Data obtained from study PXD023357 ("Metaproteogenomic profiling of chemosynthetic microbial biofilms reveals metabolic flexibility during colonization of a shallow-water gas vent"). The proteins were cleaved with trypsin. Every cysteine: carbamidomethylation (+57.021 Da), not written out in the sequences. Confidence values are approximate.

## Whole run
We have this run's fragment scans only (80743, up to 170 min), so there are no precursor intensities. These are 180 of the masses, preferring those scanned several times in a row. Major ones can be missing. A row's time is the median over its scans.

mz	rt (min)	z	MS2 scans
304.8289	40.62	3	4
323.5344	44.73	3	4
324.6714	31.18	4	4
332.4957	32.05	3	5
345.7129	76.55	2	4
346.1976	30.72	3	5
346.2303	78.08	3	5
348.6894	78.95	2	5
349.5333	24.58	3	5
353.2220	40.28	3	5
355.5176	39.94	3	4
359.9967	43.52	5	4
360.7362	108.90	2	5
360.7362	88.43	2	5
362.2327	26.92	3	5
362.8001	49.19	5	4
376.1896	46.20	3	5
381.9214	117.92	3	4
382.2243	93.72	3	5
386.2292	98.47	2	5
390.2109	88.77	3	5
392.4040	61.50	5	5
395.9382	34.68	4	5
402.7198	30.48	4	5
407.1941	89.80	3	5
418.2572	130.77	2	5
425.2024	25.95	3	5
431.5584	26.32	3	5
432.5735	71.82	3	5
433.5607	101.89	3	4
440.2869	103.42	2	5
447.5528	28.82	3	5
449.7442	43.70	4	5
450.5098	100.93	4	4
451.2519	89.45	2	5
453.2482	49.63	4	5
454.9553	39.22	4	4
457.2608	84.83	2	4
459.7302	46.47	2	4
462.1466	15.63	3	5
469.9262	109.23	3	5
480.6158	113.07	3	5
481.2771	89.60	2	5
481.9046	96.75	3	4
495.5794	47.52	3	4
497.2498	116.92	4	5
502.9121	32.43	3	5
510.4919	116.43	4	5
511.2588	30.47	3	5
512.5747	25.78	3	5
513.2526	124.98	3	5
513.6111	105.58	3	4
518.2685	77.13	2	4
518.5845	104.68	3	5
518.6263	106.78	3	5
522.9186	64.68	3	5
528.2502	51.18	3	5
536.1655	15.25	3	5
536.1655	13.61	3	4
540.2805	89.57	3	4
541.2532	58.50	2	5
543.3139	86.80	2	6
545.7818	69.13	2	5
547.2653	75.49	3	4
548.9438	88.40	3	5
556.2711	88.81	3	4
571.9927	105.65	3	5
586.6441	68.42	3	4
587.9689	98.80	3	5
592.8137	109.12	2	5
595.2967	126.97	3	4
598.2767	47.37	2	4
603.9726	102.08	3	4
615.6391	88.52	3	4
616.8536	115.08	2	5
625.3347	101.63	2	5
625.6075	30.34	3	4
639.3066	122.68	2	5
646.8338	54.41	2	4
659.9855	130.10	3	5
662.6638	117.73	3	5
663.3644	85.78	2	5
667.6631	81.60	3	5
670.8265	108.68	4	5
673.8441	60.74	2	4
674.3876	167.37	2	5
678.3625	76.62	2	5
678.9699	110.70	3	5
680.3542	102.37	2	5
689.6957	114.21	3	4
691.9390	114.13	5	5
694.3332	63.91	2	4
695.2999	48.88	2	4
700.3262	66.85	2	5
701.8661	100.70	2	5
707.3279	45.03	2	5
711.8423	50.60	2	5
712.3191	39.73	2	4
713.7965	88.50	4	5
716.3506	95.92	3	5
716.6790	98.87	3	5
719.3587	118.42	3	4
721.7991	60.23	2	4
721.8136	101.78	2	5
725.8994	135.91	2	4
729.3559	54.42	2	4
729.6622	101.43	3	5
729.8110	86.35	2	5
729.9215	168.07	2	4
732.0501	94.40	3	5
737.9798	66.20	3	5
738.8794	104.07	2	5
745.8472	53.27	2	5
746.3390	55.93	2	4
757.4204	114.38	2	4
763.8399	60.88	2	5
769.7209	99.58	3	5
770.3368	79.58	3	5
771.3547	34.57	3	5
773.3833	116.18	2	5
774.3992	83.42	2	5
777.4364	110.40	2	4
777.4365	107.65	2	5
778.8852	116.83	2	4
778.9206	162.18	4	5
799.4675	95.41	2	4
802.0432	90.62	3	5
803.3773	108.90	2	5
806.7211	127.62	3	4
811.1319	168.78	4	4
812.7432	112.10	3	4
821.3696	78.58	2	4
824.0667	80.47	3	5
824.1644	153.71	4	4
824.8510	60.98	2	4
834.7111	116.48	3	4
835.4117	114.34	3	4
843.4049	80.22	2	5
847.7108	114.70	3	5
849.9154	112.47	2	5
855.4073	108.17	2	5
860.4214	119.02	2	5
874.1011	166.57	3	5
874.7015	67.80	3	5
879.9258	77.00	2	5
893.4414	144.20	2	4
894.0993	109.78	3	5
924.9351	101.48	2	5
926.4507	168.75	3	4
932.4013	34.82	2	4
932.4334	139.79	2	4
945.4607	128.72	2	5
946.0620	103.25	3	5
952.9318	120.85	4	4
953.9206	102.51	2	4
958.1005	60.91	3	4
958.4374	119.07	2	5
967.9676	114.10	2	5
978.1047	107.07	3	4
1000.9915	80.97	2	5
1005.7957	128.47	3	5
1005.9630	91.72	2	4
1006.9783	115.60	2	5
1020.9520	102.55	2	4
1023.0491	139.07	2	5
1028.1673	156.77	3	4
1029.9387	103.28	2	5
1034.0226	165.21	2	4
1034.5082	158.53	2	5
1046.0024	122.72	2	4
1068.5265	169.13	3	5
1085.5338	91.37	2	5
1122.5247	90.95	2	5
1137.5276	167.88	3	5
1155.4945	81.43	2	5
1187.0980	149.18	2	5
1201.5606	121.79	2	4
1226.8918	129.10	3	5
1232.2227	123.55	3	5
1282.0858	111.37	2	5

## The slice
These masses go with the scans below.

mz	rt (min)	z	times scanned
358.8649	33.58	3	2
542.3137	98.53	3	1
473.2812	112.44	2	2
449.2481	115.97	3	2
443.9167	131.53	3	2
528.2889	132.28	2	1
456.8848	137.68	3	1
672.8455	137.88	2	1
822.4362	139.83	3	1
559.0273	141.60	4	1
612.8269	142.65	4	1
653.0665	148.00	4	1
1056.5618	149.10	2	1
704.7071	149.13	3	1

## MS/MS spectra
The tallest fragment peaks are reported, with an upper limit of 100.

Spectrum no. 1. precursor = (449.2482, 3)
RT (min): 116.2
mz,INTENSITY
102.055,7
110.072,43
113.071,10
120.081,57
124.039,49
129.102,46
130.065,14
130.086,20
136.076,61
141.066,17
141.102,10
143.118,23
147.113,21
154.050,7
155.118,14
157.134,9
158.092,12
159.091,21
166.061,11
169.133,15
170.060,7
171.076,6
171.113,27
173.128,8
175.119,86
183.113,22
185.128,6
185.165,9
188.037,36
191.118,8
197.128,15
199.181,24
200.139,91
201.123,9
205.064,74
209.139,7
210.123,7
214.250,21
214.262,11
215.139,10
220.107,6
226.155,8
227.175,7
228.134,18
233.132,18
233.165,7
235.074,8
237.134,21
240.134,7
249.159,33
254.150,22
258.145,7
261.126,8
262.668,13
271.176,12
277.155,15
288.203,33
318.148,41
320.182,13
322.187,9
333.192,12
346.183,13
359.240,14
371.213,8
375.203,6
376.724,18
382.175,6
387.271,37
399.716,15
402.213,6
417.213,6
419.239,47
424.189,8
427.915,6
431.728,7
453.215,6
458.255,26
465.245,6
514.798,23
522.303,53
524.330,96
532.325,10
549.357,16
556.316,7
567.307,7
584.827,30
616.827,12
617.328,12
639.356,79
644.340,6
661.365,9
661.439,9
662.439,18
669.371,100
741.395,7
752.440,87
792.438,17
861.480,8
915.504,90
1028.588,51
Annotation: 110.07 is imm. H, 136.08 is imm. Y, 143.12 is a2, 158.09 is y1-NH3, 171.11 is b2, 175.12 is y1, 254.15 is b3-CH4SO, 262.67 is y4++, 271.18 is y2-NH3, 288.20 is y2, 318.15 is b3, 320.18 is y5++, 376.72 is y6++, 387.27 is y3, 424.19 is internal-M(+15.99)LY, 427.92 is prec-CH4SO+++, 458.26 is y7++, 465.25 is internal-LDHV, 514.80 is y8++, 524.33 is y4, 584.83 is y10-CH4SO++, 616.83 is y10++, 617.33 is y10++ iso1, 639.36 is y5, 752.44 is y6, 915.50 is y7, 1028.59 is y8
Proposed sequence: IGM(+15.99)LYLDHVLR, probability 99%

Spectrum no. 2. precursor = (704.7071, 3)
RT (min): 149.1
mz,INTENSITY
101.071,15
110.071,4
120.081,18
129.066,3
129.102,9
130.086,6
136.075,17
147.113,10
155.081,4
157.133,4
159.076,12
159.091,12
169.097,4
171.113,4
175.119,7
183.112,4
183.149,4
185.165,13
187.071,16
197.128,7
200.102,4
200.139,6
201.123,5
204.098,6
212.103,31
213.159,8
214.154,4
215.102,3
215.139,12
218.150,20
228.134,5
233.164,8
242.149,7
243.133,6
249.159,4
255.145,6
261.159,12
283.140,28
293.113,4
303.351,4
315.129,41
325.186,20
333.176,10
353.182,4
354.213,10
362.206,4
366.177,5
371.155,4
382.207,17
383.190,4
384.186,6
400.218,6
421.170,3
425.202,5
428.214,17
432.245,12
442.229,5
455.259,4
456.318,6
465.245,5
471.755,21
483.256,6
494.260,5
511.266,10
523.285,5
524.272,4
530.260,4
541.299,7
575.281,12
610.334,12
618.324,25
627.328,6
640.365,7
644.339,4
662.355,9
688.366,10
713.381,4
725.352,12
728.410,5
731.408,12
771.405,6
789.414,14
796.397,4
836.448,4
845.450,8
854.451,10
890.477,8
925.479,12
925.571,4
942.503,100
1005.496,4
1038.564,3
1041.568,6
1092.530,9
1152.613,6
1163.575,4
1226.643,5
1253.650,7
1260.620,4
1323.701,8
Annotation: 101.07 is imm. Q, 120.08 is imm. F, 129.07 is internal-GA, 129.10 is y1-H2O, 130.09 is y1-NH3, 147.11 is y1, 155.08 is internal-PG, 159.08 is a2, 159.09 is imm. W, 171.11 is internal-AV, 187.07 is b2, 197.13 is internal-VP, 200.10 is internal-AQ, 200.14 is y2-H2O, 201.12 is y2-NH3, 212.10 is internal-PN, 214.15 is internal-QI-CO, 215.10 is internal-VD, 215.14 is internal-LT, 218.15 is y2, 228.13 is internal-NI, 233.16 is internal-IF-CO, 242.15 is internal-QI, 261.16 is internal-IF, 283.14 is internal-PGGA, 315.13 is b3, 325.19 is internal-PNI, 333.18 is y3, 362.21 is internal-FLT, 382.21 is internal-AVPN, 400.22 is a4, 428.21 is b4, 432.25 is y4, 471.76 is y8++, 511.27 is internal-PNIW, 575.28 is b5, 610.33 is internal-PNIWV, 618.32 is y5, 662.36 is y13++, 688.37 is b6, 731.41 is y6, 771.41 is b7-H2O, 789.41 is b7, 845.45 is y7, 925.48 is b9-H2O, 942.50 is y8, 1041.57 is y9, 1152.61 is b12-H2O, 1226.64 is y12, 1323.70 is y13
Proposed sequence: DAQIFLTPGGAVPNIWVDAK, probability 99%

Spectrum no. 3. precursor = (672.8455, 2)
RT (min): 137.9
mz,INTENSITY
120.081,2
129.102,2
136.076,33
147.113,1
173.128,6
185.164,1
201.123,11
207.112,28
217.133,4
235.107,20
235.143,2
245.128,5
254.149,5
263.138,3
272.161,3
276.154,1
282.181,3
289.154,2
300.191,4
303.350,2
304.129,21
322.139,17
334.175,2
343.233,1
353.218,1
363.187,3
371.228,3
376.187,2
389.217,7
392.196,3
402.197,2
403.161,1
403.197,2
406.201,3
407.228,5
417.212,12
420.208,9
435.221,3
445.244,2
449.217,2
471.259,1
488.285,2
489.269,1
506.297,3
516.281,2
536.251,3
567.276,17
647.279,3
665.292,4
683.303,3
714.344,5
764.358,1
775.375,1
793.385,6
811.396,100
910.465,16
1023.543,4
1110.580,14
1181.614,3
Annotation: 120.08 is imm. F, 129.10 is y1-H2O, 136.08 is imm. Y, 147.11 is y1, 173.13 is internal-SL-CO, 201.12 is internal-SL, 207.11 is a2, 217.13 is internal-PF-CO, 235.11 is b2, 245.13 is internal-PF, 254.15 is internal-ASL-H2O, 272.16 is internal-ASL, 276.15 is y2, 282.18 is internal-SLV-H2O, 300.19 is internal-SLV, 304.13 is b3-H2O, 322.14 is b3, 363.19 is y3, 371.23 is internal-ASLV, 392.20 is internal-PFF, 402.20 is y4-H2O, 406.20 is y7++, 407.23 is a4, 417.21 is b4-H2O, 420.21 is y4, 435.22 is b4, 449.22 is internal-PFFG, 516.28 is b5-H2O, 536.25 is internal-PFFGS, 567.28 is y5, 665.29 is internal-PFFGSE, 714.34 is y6, 793.39 is y7-H2O, 811.40 is y7, 910.47 is y8, 1023.54 is y9, 1110.58 is y10, 1181.61 is y11
Proposed sequence: YASLVPFFGSEK, probability 99%

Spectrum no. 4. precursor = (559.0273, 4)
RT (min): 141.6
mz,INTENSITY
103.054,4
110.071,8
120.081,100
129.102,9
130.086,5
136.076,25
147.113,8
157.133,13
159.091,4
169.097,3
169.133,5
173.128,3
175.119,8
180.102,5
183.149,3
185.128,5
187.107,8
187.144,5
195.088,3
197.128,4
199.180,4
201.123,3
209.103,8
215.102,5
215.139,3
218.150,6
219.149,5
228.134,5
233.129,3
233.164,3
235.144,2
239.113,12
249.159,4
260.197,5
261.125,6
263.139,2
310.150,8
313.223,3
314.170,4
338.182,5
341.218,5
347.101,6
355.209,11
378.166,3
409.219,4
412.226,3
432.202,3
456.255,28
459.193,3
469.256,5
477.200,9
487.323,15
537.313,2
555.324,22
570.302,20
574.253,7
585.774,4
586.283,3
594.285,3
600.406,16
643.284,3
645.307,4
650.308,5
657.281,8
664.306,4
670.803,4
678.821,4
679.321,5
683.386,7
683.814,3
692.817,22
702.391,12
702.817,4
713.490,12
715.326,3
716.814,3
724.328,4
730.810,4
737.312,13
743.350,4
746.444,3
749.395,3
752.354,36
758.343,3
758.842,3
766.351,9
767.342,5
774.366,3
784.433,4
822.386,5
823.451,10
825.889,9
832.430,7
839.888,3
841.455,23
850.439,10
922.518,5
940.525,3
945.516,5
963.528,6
Annotation: 110.07 is imm. H, 120.08 is imm. F, 129.10 is y1-H2O, 130.09 is y1-NH3, 136.08 is imm. Y, 147.11 is y1, 187.11 is a2, 201.12 is y2-NH3, 215.10 is b2, 218.15 is y2, 310.15 is internal-THA, 314.17 is b3, 338.18 is y3-NH3, 355.21 is y3, 378.17 is internal-DVY, 409.22 is internal-VTHA, 456.26 is y4, 537.31 is y5-H2O, 555.32 is y5, 702.39 is y6, 715.33 is y13-H2O++, 724.33 is y13++, 822.39 is y15++, 832.43 is y7-NH3
Proposed sequence: VDVYIPVSVSTEGFFVTHAK plus a calcium ion in place of two protons (+37.947 Da), site not determined, probability 90%

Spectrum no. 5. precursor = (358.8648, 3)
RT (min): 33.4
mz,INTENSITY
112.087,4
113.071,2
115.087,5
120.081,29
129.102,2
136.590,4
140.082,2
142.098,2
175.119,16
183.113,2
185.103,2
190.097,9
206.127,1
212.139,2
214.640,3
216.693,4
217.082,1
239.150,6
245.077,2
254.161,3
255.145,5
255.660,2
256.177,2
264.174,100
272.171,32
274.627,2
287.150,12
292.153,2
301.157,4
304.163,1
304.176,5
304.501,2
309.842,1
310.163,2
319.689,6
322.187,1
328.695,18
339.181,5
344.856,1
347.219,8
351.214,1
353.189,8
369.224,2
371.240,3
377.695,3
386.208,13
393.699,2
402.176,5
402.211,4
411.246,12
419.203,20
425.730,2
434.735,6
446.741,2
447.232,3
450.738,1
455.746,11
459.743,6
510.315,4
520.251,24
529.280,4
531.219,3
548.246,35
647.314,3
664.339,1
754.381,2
Annotation: 112.09 is imm. R-NH3, 120.08 is imm. F, 136.59 is y2++, 175.12 is y1, 206.13 is y3-NH3++, 214.64 is y3++, 217.08 is internal-DE-CO, 245.08 is internal-DE, 254.16 is y2-H2O, 255.15 is y2-NH3, 255.66 is y4-NH3++, 256.18 is internal-VR, 264.17 is y4++, 272.17 is y2, 274.63 is b4++, 287.15 is b2-NH3, 304.18 is b2, 309.84 is y7+++, 319.69 is y5-H2O++, 328.70 is y5++, 353.19 is prec-NH3+++, 377.70 is y6-NH3++, 386.21 is y6++, 393.70 is b6-NH3++, 402.18 is b3-NH3, 402.21 is b6++, 411.25 is y3-NH3, 419.20 is b3, 450.74 is b7++, 455.75 is y7-NH3++, 510.32 is y4-NH3, 520.25 is a4, 531.22 is b4-NH3, 548.25 is b4, 647.31 is b5, 754.38 is y6-NH3
Proposed sequence: FRDEVRPR, probability 99%

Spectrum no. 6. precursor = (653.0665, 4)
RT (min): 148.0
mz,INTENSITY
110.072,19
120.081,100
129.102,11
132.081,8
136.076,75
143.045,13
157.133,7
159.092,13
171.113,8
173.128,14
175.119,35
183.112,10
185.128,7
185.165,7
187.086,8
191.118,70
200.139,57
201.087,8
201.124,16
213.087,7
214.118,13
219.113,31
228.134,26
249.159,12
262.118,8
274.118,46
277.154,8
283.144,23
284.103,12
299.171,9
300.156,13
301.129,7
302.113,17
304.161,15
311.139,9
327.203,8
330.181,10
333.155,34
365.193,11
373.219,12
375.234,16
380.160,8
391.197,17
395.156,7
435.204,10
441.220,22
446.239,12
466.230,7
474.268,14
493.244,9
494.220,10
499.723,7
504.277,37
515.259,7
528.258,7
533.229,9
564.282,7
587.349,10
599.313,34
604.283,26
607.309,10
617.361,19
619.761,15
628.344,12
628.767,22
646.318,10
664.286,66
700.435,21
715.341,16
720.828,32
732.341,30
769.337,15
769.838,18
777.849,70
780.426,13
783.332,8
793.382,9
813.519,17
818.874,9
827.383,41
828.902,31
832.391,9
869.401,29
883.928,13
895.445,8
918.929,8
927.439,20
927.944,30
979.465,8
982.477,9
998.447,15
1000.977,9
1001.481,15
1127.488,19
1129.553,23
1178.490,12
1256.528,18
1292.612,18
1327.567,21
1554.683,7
Annotation: 110.07 is imm. H, 120.08 is imm. F, 136.08 is imm. Y, 157.13 is internal-LA-CO, 173.13 is internal-SL-CO, 175.12 is y1, 183.11 is internal-SL-H2O, 185.13 is internal-LA, 191.12 is a2, 200.14 is internal-NL-CO, 201.09 is internal-AE, 201.12 is internal-SL, 214.12 is internal-VN, 219.11 is b2, 228.13 is internal-NL, 249.16 is internal-LY-CO, 262.12 is internal-FN, 277.15 is internal-LY, 283.14 is internal-YF-CO, 299.17 is internal-NLA, 301.13 is internal-FH(+15.99), 304.16 is y2, 311.14 is internal-YF, 327.20 is internal-LVN, 333.16 is b3, 391.20 is internal-NLY, 435.20 is y6++, 446.24 is b4, 499.72 is y7++, 604.28 is y4, 619.76 is y9-H2O++, 628.77 is y9++, 664.29 is y10++, 720.83 is y11++, 732.34 is y5, 769.34 is y12-NH3++, 769.84 is y12-NH3++ iso1, 777.85 is y12++, 818.87 is y13-NH3++, 827.38 is y13++, 869.40 is y6, 883.93 is y14++, 918.93 is y15-NH3++, 927.44 is y15++, 927.94 is y15++ iso1, 998.45 is y7, 1000.98 is y16++, 1001.48 is y16++ iso1, 1127.49 is y8, 1256.53 is y9, 1327.57 is y10, 1554.68 is y12
Proposed sequence: AFNLYFSLVNLAEEEHQFH(+15.99)ER, probability 40%

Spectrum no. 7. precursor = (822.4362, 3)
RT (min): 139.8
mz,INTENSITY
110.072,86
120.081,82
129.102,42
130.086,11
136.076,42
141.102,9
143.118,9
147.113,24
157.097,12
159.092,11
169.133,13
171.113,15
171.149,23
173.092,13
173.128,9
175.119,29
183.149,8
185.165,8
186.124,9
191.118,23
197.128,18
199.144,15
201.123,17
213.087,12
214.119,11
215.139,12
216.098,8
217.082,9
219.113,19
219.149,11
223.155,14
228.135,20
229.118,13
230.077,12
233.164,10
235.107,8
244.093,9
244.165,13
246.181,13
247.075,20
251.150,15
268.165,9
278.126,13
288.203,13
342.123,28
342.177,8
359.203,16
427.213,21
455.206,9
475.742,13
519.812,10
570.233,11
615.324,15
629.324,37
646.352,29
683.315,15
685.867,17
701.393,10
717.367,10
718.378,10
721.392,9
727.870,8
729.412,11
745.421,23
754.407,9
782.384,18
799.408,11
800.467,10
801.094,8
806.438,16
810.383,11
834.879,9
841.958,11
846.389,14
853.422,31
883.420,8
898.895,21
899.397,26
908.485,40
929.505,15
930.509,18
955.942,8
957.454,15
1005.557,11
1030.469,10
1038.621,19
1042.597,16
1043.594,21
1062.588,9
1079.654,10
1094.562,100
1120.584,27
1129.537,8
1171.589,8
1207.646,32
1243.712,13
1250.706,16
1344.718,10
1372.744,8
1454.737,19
Annotation: 110.07 is imm. H, 136.08 is imm. Y, 143.12 is internal-VA-CO, 159.09 is imm. W, 169.13 is internal-PV-CO, 171.11 is internal-VA, 173.13 is internal-SL-CO, 175.12 is y1, 197.13 is internal-PV, 201.12 is internal-SL, 223.16 is internal-HI-CO, 228.14 is y4-NH3++, 229.12 is internal-ID, 251.15 is internal-HI, 268.17 is internal-VAP, 278.13 is b3-CH4SO, 342.12 is b3, 342.18 is y3-NH3, 359.20 is y3, 427.21 is b8++, 455.21 is b4, 475.74 is b9++, 570.23 is b5, 629.32 is b12++, 646.35 is y6, 683.32 is b6, 685.87 is b13++, 745.42 is y7, 782.38 is b7, 806.44 is y14++, 841.96 is y15++, 853.42 is b8, 908.49 is y8, 1094.56 is y9, 1120.58 is b11, 1207.65 is y10, 1344.72 is y11
Proposed sequence: M(+15.99)GHIDLVAPVAHIWYVSSLPSR as its M+1 isotope, probability 90%; else MGH(+15.99)IDLVAPVAHIWYVSSLPSR as its M+1 isotope, probability 5%
Same sequence; the site is what is uncertain.

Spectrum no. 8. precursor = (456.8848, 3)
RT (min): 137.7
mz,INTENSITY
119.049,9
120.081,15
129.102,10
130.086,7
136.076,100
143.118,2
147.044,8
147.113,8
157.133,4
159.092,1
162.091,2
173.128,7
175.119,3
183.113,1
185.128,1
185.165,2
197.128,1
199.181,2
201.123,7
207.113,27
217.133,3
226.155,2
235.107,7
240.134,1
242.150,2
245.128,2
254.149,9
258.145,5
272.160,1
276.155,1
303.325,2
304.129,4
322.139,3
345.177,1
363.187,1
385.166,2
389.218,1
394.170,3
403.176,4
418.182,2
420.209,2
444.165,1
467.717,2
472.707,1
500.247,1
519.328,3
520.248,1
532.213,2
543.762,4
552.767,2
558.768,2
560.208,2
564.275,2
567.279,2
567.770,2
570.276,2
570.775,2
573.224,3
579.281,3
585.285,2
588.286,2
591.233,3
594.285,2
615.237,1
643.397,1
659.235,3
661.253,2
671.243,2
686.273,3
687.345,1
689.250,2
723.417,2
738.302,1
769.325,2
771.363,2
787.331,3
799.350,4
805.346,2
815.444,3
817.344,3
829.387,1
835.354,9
Annotation: nothing assigned
Proposed sequence: not identified

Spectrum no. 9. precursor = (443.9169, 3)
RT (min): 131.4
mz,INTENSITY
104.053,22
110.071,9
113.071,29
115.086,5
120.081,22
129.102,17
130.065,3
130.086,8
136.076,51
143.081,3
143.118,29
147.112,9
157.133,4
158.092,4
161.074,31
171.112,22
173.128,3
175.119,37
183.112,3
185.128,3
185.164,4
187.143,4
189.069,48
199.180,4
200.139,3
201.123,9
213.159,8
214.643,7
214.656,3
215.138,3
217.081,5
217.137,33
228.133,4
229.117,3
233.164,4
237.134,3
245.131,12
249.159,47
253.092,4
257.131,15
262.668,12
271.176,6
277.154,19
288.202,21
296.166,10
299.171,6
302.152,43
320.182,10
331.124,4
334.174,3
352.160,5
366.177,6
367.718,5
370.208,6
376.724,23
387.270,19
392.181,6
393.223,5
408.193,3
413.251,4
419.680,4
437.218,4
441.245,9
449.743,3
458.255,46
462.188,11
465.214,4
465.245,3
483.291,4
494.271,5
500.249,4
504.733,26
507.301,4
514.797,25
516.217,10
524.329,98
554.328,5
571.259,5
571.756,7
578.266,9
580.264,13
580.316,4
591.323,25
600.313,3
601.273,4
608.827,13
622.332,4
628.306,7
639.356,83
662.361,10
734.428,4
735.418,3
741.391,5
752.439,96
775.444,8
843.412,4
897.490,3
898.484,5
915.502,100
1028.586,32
Relative to scan 1, this peptide measures about 15.99 Da lighter. The peaks in common include scan 1's y5, y5++, y6, y6++, y7, y7++, y8 and y8++. Shifted by that mass, divided by the ion's charge: that scan's b3 to 302.15, y10++ to 608.83.
Annotation: 104.05 is imm. M, 110.07 is imm. H, 136.08 is imm. Y, 143.12 is a2, 158.09 is y1-NH3, 161.07 is internal-GM-CO, 171.11 is b2, 175.12 is y1, 185.16 is internal-VL-CO, 189.07 is internal-GM, 201.12 is internal-LD-CO, 213.16 is internal-VL, 217.14 is internal-ML-CO, 229.12 is internal-LD, 237.13 is internal-HV, 245.13 is internal-ML, 249.16 is internal-LY-CO, 253.09 is internal-DH, 262.67 is y4++, 271.18 is y2-NH3, 277.15 is internal-LY, 288.20 is y2, 302.15 is b3, 320.18 is y5++, 352.16 is internal-DHV, 366.18 is internal-LDH, 367.72 is y6-H2O++, 376.72 is y6++, 387.27 is y3, 392.18 is internal-YLD, 408.19 is internal-MLY, 449.74 is y7-NH3++, 458.26 is y7++, 465.21 is internal-GMLY, 465.25 is internal-LDHV, 507.30 is y4-NH3, 514.80 is y8++, 524.33 is y4, 580.32 is y9++, 600.31 is y10-NH3++, 608.83 is y10++, 622.33 is y5-NH3, 639.36 is y5, 734.43 is y6-H2O, 735.42 is y6-NH3, 752.44 is y6, 897.49 is y7-H2O, 898.48 is y7-NH3, 915.50 is y7, 1028.59 is y8
Proposed sequence: IGMLYLDHVLR, probability 99%

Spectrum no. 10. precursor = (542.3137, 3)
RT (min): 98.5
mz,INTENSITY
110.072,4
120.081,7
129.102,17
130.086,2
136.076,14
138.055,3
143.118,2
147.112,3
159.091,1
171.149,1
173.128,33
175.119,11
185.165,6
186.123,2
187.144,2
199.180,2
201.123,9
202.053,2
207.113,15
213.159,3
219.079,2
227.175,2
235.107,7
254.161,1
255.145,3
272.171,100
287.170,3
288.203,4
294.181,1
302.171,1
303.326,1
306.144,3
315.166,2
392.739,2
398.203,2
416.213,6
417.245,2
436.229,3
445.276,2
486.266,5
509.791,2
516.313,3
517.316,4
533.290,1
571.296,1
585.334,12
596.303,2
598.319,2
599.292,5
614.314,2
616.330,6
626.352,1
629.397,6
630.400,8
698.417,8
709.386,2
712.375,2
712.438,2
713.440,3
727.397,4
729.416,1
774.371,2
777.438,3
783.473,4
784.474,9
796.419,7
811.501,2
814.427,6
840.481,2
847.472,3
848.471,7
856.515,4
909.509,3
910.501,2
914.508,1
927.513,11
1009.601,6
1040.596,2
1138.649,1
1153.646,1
Annotation: 173.13 is a2, 175.12 is y1, 185.17 is internal-IV-CO, 186.12 is internal-GK, 199.18 is internal-II-CO, 201.12 is b2, 213.16 is internal-IV, 227.18 is internal-II, 254.16 is y2-H2O, 255.15 is y2-NH3, 272.17 is y2, 287.17 is internal-TGK, 302.17 is b3, 315.17 is internal-GKE, 416.21 is internal-TGKE, 486.27 is y4, 585.33 is y5, 598.32 is b6-H2O, 616.33 is b6, 698.42 is y6, 796.42 is b8-H2O, 811.50 is y7, 814.43 is b8, 909.51 is b9-H2O, 927.51 is b9, 1009.60 is y9, 1040.60 is b10, 1138.65 is y10
Proposed sequence: SITGKEPTIIVVDPR, probability 99%

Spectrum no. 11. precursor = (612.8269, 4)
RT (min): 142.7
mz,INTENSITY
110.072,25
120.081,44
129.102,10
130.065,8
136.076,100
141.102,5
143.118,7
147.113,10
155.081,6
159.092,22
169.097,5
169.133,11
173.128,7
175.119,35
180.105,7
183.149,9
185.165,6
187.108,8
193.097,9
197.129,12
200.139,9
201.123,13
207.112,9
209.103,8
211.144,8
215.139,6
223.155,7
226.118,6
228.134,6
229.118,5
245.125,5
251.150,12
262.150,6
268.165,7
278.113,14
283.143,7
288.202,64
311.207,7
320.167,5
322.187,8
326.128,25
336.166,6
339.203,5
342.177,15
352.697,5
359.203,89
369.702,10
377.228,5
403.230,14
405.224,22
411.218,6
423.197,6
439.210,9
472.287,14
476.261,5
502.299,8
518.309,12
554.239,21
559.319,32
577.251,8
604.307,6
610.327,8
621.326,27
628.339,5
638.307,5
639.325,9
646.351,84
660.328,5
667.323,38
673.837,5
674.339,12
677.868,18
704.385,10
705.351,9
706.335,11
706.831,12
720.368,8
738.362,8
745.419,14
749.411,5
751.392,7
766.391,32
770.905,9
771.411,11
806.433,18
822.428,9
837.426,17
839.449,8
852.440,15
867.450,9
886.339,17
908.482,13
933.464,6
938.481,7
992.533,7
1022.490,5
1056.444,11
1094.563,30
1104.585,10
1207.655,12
Annotation: 110.07 is imm. H, 136.08 is imm. Y, 141.10 is internal-AP-CO, 159.09 is imm. W, 169.10 is internal-AP, 169.13 is internal-PV-CO, 173.13 is internal-SL-CO, 175.12 is y1, 180.11 is y3++, 183.15 is internal-LP-CO, 187.11 is internal-VS, 197.13 is internal-PV, 201.12 is internal-SL, 209.10 is internal-AH, 211.14 is internal-LP, 223.16 is internal-HI-CO, 228.13 is y4-NH3++, 229.12 is internal-ID, 245.13 is y2-NH3, 251.15 is internal-HI, 262.15 is y2, 268.17 is internal-VAP, 322.19 is internal-AHI, 326.13 is b3, 339.20 is internal-APVA, 342.18 is y3-NH3, 359.20 is y3, 405.22 is internal-PVAH, 411.22 is a4, 423.20 is internal-GHID, 439.21 is b4, 472.29 is y4, 518.31 is internal-PVAHI, 554.24 is b5, 559.32 is y5, 621.33 is b12++, 628.34 is y6-H2O, 639.33 is a6, 646.35 is y6, 667.32 is b6, 677.87 is b13++, 704.39 is internal-PVAHIW, 745.42 is y7, 766.39 is b7, 770.91 is b14++, 771.41 is b14++ iso1, 806.43 is y14++, 837.43 is b8, 852.44 is b15++, 908.48 is y8, 1094.56 is y9, 1104.59 is b11, 1207.66 is y10
Proposed sequence: MGHIDLVAPVAHIWYVSSLPSR, probability 99%

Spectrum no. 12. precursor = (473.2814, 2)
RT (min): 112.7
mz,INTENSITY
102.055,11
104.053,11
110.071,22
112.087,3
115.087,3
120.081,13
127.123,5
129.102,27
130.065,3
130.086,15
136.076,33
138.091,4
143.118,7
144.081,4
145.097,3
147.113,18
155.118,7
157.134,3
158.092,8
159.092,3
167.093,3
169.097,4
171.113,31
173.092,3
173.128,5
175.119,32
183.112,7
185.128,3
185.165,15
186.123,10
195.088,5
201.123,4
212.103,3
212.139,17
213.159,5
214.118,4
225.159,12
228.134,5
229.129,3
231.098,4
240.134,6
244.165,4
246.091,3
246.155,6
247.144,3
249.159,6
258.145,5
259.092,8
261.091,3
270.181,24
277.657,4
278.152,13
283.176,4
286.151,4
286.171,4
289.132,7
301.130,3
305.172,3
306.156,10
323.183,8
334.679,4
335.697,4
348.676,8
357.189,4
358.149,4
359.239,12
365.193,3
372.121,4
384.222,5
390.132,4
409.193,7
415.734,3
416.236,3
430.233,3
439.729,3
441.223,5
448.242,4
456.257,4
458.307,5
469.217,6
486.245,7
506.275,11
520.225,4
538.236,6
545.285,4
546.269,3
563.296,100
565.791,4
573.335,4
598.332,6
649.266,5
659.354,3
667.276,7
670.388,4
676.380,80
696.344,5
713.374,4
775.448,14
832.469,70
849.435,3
Annotation: 104.05 is imm. M, 112.09 is imm. R-NH3, 143.12 is a2, 158.09 is y1-NH3, 171.11 is b2, 173.13 is internal-SI-CO, 175.12 is y1, 183.11 is internal-SI-H2O, 185.17 is internal-VI-CO, 201.12 is internal-SI, 213.16 is internal-VI, 240.13 is internal-IGS-H2O, 258.15 is internal-IGS, 270.18 is b3, 289.13 is y2-NH3, 306.16 is y2, 506.28 is y4, 545.29 is y5-H2O, 546.27 is y5-NH3, 563.30 is y5, 659.35 is y6-NH3, 676.38 is y6, 775.45 is y7, 832.47 is y8
Proposed sequence: IGVIGSIMR, probability 99%

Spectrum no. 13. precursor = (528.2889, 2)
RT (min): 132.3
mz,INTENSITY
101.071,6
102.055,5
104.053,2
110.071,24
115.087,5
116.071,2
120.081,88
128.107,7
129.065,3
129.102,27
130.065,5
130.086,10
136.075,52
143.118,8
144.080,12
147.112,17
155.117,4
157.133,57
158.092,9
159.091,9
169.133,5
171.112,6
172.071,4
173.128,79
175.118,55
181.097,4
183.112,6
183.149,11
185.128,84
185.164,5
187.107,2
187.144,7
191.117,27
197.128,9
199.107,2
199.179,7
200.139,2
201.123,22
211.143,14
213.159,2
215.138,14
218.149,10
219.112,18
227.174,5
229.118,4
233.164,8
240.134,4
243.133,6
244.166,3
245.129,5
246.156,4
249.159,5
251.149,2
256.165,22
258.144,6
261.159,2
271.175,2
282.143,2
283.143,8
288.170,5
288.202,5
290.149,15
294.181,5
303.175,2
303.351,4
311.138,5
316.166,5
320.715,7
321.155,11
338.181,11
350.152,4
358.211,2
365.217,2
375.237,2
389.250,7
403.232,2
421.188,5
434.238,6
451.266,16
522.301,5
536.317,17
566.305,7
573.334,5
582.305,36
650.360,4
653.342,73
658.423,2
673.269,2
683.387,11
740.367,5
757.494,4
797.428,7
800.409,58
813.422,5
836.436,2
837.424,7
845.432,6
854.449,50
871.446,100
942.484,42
Annotation: 104.05 is imm. M, 120.08 is imm. F, 136.08 is imm. Y, 157.13 is a2, 158.09 is y1-NH3, 175.12 is y1, 185.13 is b2, 191.12 is internal-AF-CO, 219.11 is internal-AF, 245.13 is internal-ML, 256.17 is b3, 283.14 is y4-NH3++, 290.15 is internal-AAF, 316.17 is internal-AML, 321.16 is y2-NH3, 338.18 is y2, 350.15 is internal-FAM, 375.24 is a4, 403.23 is b4, 421.19 is internal-AFAM, 434.24 is y3-NH3, 451.27 is y3, 582.31 is y4, 653.34 is y5, 800.41 is y6, 871.45 is y7, 942.48 is y8
Proposed sequence: IAAFAMLYR, probability 99%

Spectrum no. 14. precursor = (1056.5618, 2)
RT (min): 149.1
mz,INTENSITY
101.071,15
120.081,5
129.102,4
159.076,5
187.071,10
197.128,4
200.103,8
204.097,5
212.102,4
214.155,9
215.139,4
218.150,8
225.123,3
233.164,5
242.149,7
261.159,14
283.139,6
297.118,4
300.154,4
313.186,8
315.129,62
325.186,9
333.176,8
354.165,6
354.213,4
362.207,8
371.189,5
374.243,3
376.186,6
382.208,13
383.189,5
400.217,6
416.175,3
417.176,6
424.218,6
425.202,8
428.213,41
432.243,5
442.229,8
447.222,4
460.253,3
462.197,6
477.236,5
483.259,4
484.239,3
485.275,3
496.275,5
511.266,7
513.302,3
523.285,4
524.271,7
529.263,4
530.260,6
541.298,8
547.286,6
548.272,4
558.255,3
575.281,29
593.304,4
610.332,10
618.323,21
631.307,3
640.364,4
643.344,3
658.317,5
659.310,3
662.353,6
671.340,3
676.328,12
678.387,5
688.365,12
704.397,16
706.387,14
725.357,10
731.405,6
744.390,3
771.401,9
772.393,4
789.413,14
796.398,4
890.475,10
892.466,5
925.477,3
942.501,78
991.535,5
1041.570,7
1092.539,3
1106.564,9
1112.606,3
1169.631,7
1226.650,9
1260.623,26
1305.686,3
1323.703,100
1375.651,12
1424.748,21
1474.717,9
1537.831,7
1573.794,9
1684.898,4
Same neutral mass as scan 2, in a different charge state and at about the same time. Shared peaks include that scan's y4, y5, y6, y8, y9, y12, y13 and y13++.
Annotation: 101.07 is imm. Q, 120.08 is imm. F, 129.10 is y1-H2O, 159.08 is a2, 187.07 is b2, 197.13 is internal-VP, 200.10 is internal-AQ, 212.10 is internal-PN, 214.16 is internal-QI-CO, 215.14 is internal-LT, 218.15 is y2, 233.16 is internal-IF-CO, 242.15 is internal-QI, 261.16 is internal-IF, 283.14 is internal-PGGA, 297.12 is b3-H2O, 313.19 is internal-AQI, 315.13 is b3, 325.19 is internal-PNI, 333.18 is y3, 362.21 is internal-FLT, 374.24 is internal-IFL, 382.21 is internal-AVPN, 400.22 is a4, 428.21 is b4, 432.24 is y4, 460.25 is internal-AQIF, 511.27 is internal-PNIW, 547.29 is a5, 558.26 is b5-NH3, 575.28 is b5, 610.33 is internal-PNIWV, 618.32 is y5, 662.35 is y13++, 671.34 is b6-NH3, 688.37 is b6, 725.36 is internal-PNIWVD, 731.41 is y6, 771.40 is b7-H2O, 772.39 is b7-NH3, 789.41 is b7, 925.48 is b9-H2O, 942.50 is y8, 1041.57 is y9, 1112.61 is y10, 1169.63 is y11, 1226.65 is y12, 1305.69 is y13-H2O, 1323.70 is y13, 1424.75 is y14, 1537.83 is y15, 1684.90 is y16
Proposed sequence: DAQIFLTPGGAVPNIWVDAK, probability 99%

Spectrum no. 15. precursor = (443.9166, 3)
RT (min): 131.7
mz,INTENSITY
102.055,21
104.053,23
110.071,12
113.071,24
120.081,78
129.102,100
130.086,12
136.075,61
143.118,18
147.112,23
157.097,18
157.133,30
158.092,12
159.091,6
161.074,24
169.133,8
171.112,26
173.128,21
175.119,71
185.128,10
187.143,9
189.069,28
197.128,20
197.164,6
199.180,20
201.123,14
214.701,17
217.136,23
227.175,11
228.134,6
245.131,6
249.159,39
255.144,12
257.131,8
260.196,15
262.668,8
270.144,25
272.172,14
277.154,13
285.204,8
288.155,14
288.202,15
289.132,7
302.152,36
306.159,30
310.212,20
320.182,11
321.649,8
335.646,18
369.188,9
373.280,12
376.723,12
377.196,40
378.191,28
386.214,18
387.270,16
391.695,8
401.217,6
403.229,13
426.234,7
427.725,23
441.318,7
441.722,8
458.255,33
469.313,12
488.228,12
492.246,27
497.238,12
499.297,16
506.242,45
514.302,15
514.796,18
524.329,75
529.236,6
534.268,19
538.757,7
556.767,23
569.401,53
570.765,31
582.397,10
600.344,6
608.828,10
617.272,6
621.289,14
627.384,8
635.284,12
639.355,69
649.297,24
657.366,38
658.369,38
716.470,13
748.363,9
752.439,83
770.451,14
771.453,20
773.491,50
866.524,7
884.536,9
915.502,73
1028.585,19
Same precursor as scan 9 and at about the same time. The peaks in common include scan 9's y5++, y6, y6++, y7, y7++, y8, y8++ and y10++.
Annotation: 104.05 is imm. M, 110.07 is imm. H, 136.08 is imm. Y, 143.12 is a2, 158.09 is y1-NH3, 171.11 is b2, 175.12 is y1, 262.67 is y4++, 288.20 is y2, 302.15 is b3, 320.18 is y5++, 376.72 is y6++, 387.27 is y3, 458.26 is y7++, 514.80 is y8++, 524.33 is y4, 529.24 is internal-YLDH, 608.83 is y10++, 639.36 is y5, 752.44 is y6, 915.50 is y7, 1028.59 is y8
Proposed sequence: IGMLYLDHVLR, probability 99%

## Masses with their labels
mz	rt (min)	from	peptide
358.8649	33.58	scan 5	FRDEVRPR
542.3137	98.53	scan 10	SITGKEPTIIVVDPR
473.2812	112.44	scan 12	IGVIGSIMR
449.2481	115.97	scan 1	IGM(+15.99)LYLDHVLR
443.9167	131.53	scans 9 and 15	IGMLYLDHVLR
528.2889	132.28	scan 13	IAAFAMLYR
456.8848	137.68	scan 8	no label
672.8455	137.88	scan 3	YASLVPFFGSEK
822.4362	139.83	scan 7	M(+15.99)GHIDLVAPVAHIWYVSSLPSR as its M+1 isotope (site uncertain)
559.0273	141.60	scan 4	VDVYIPVSVSTEGFFVTHAK plus a calcium ion in place of two protons (+37.947 Da), site not determined
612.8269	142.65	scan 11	MGHIDLVAPVAHIWYVSSLPSR
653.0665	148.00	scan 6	AFNLYFSLVNLAEEEHQFH(+15.99)ER (only a guess)
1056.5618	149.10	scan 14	DAQIFLTPGGAVPNIWVDAK
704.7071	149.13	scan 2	DAQIFLTPGGAVPNIWVDAK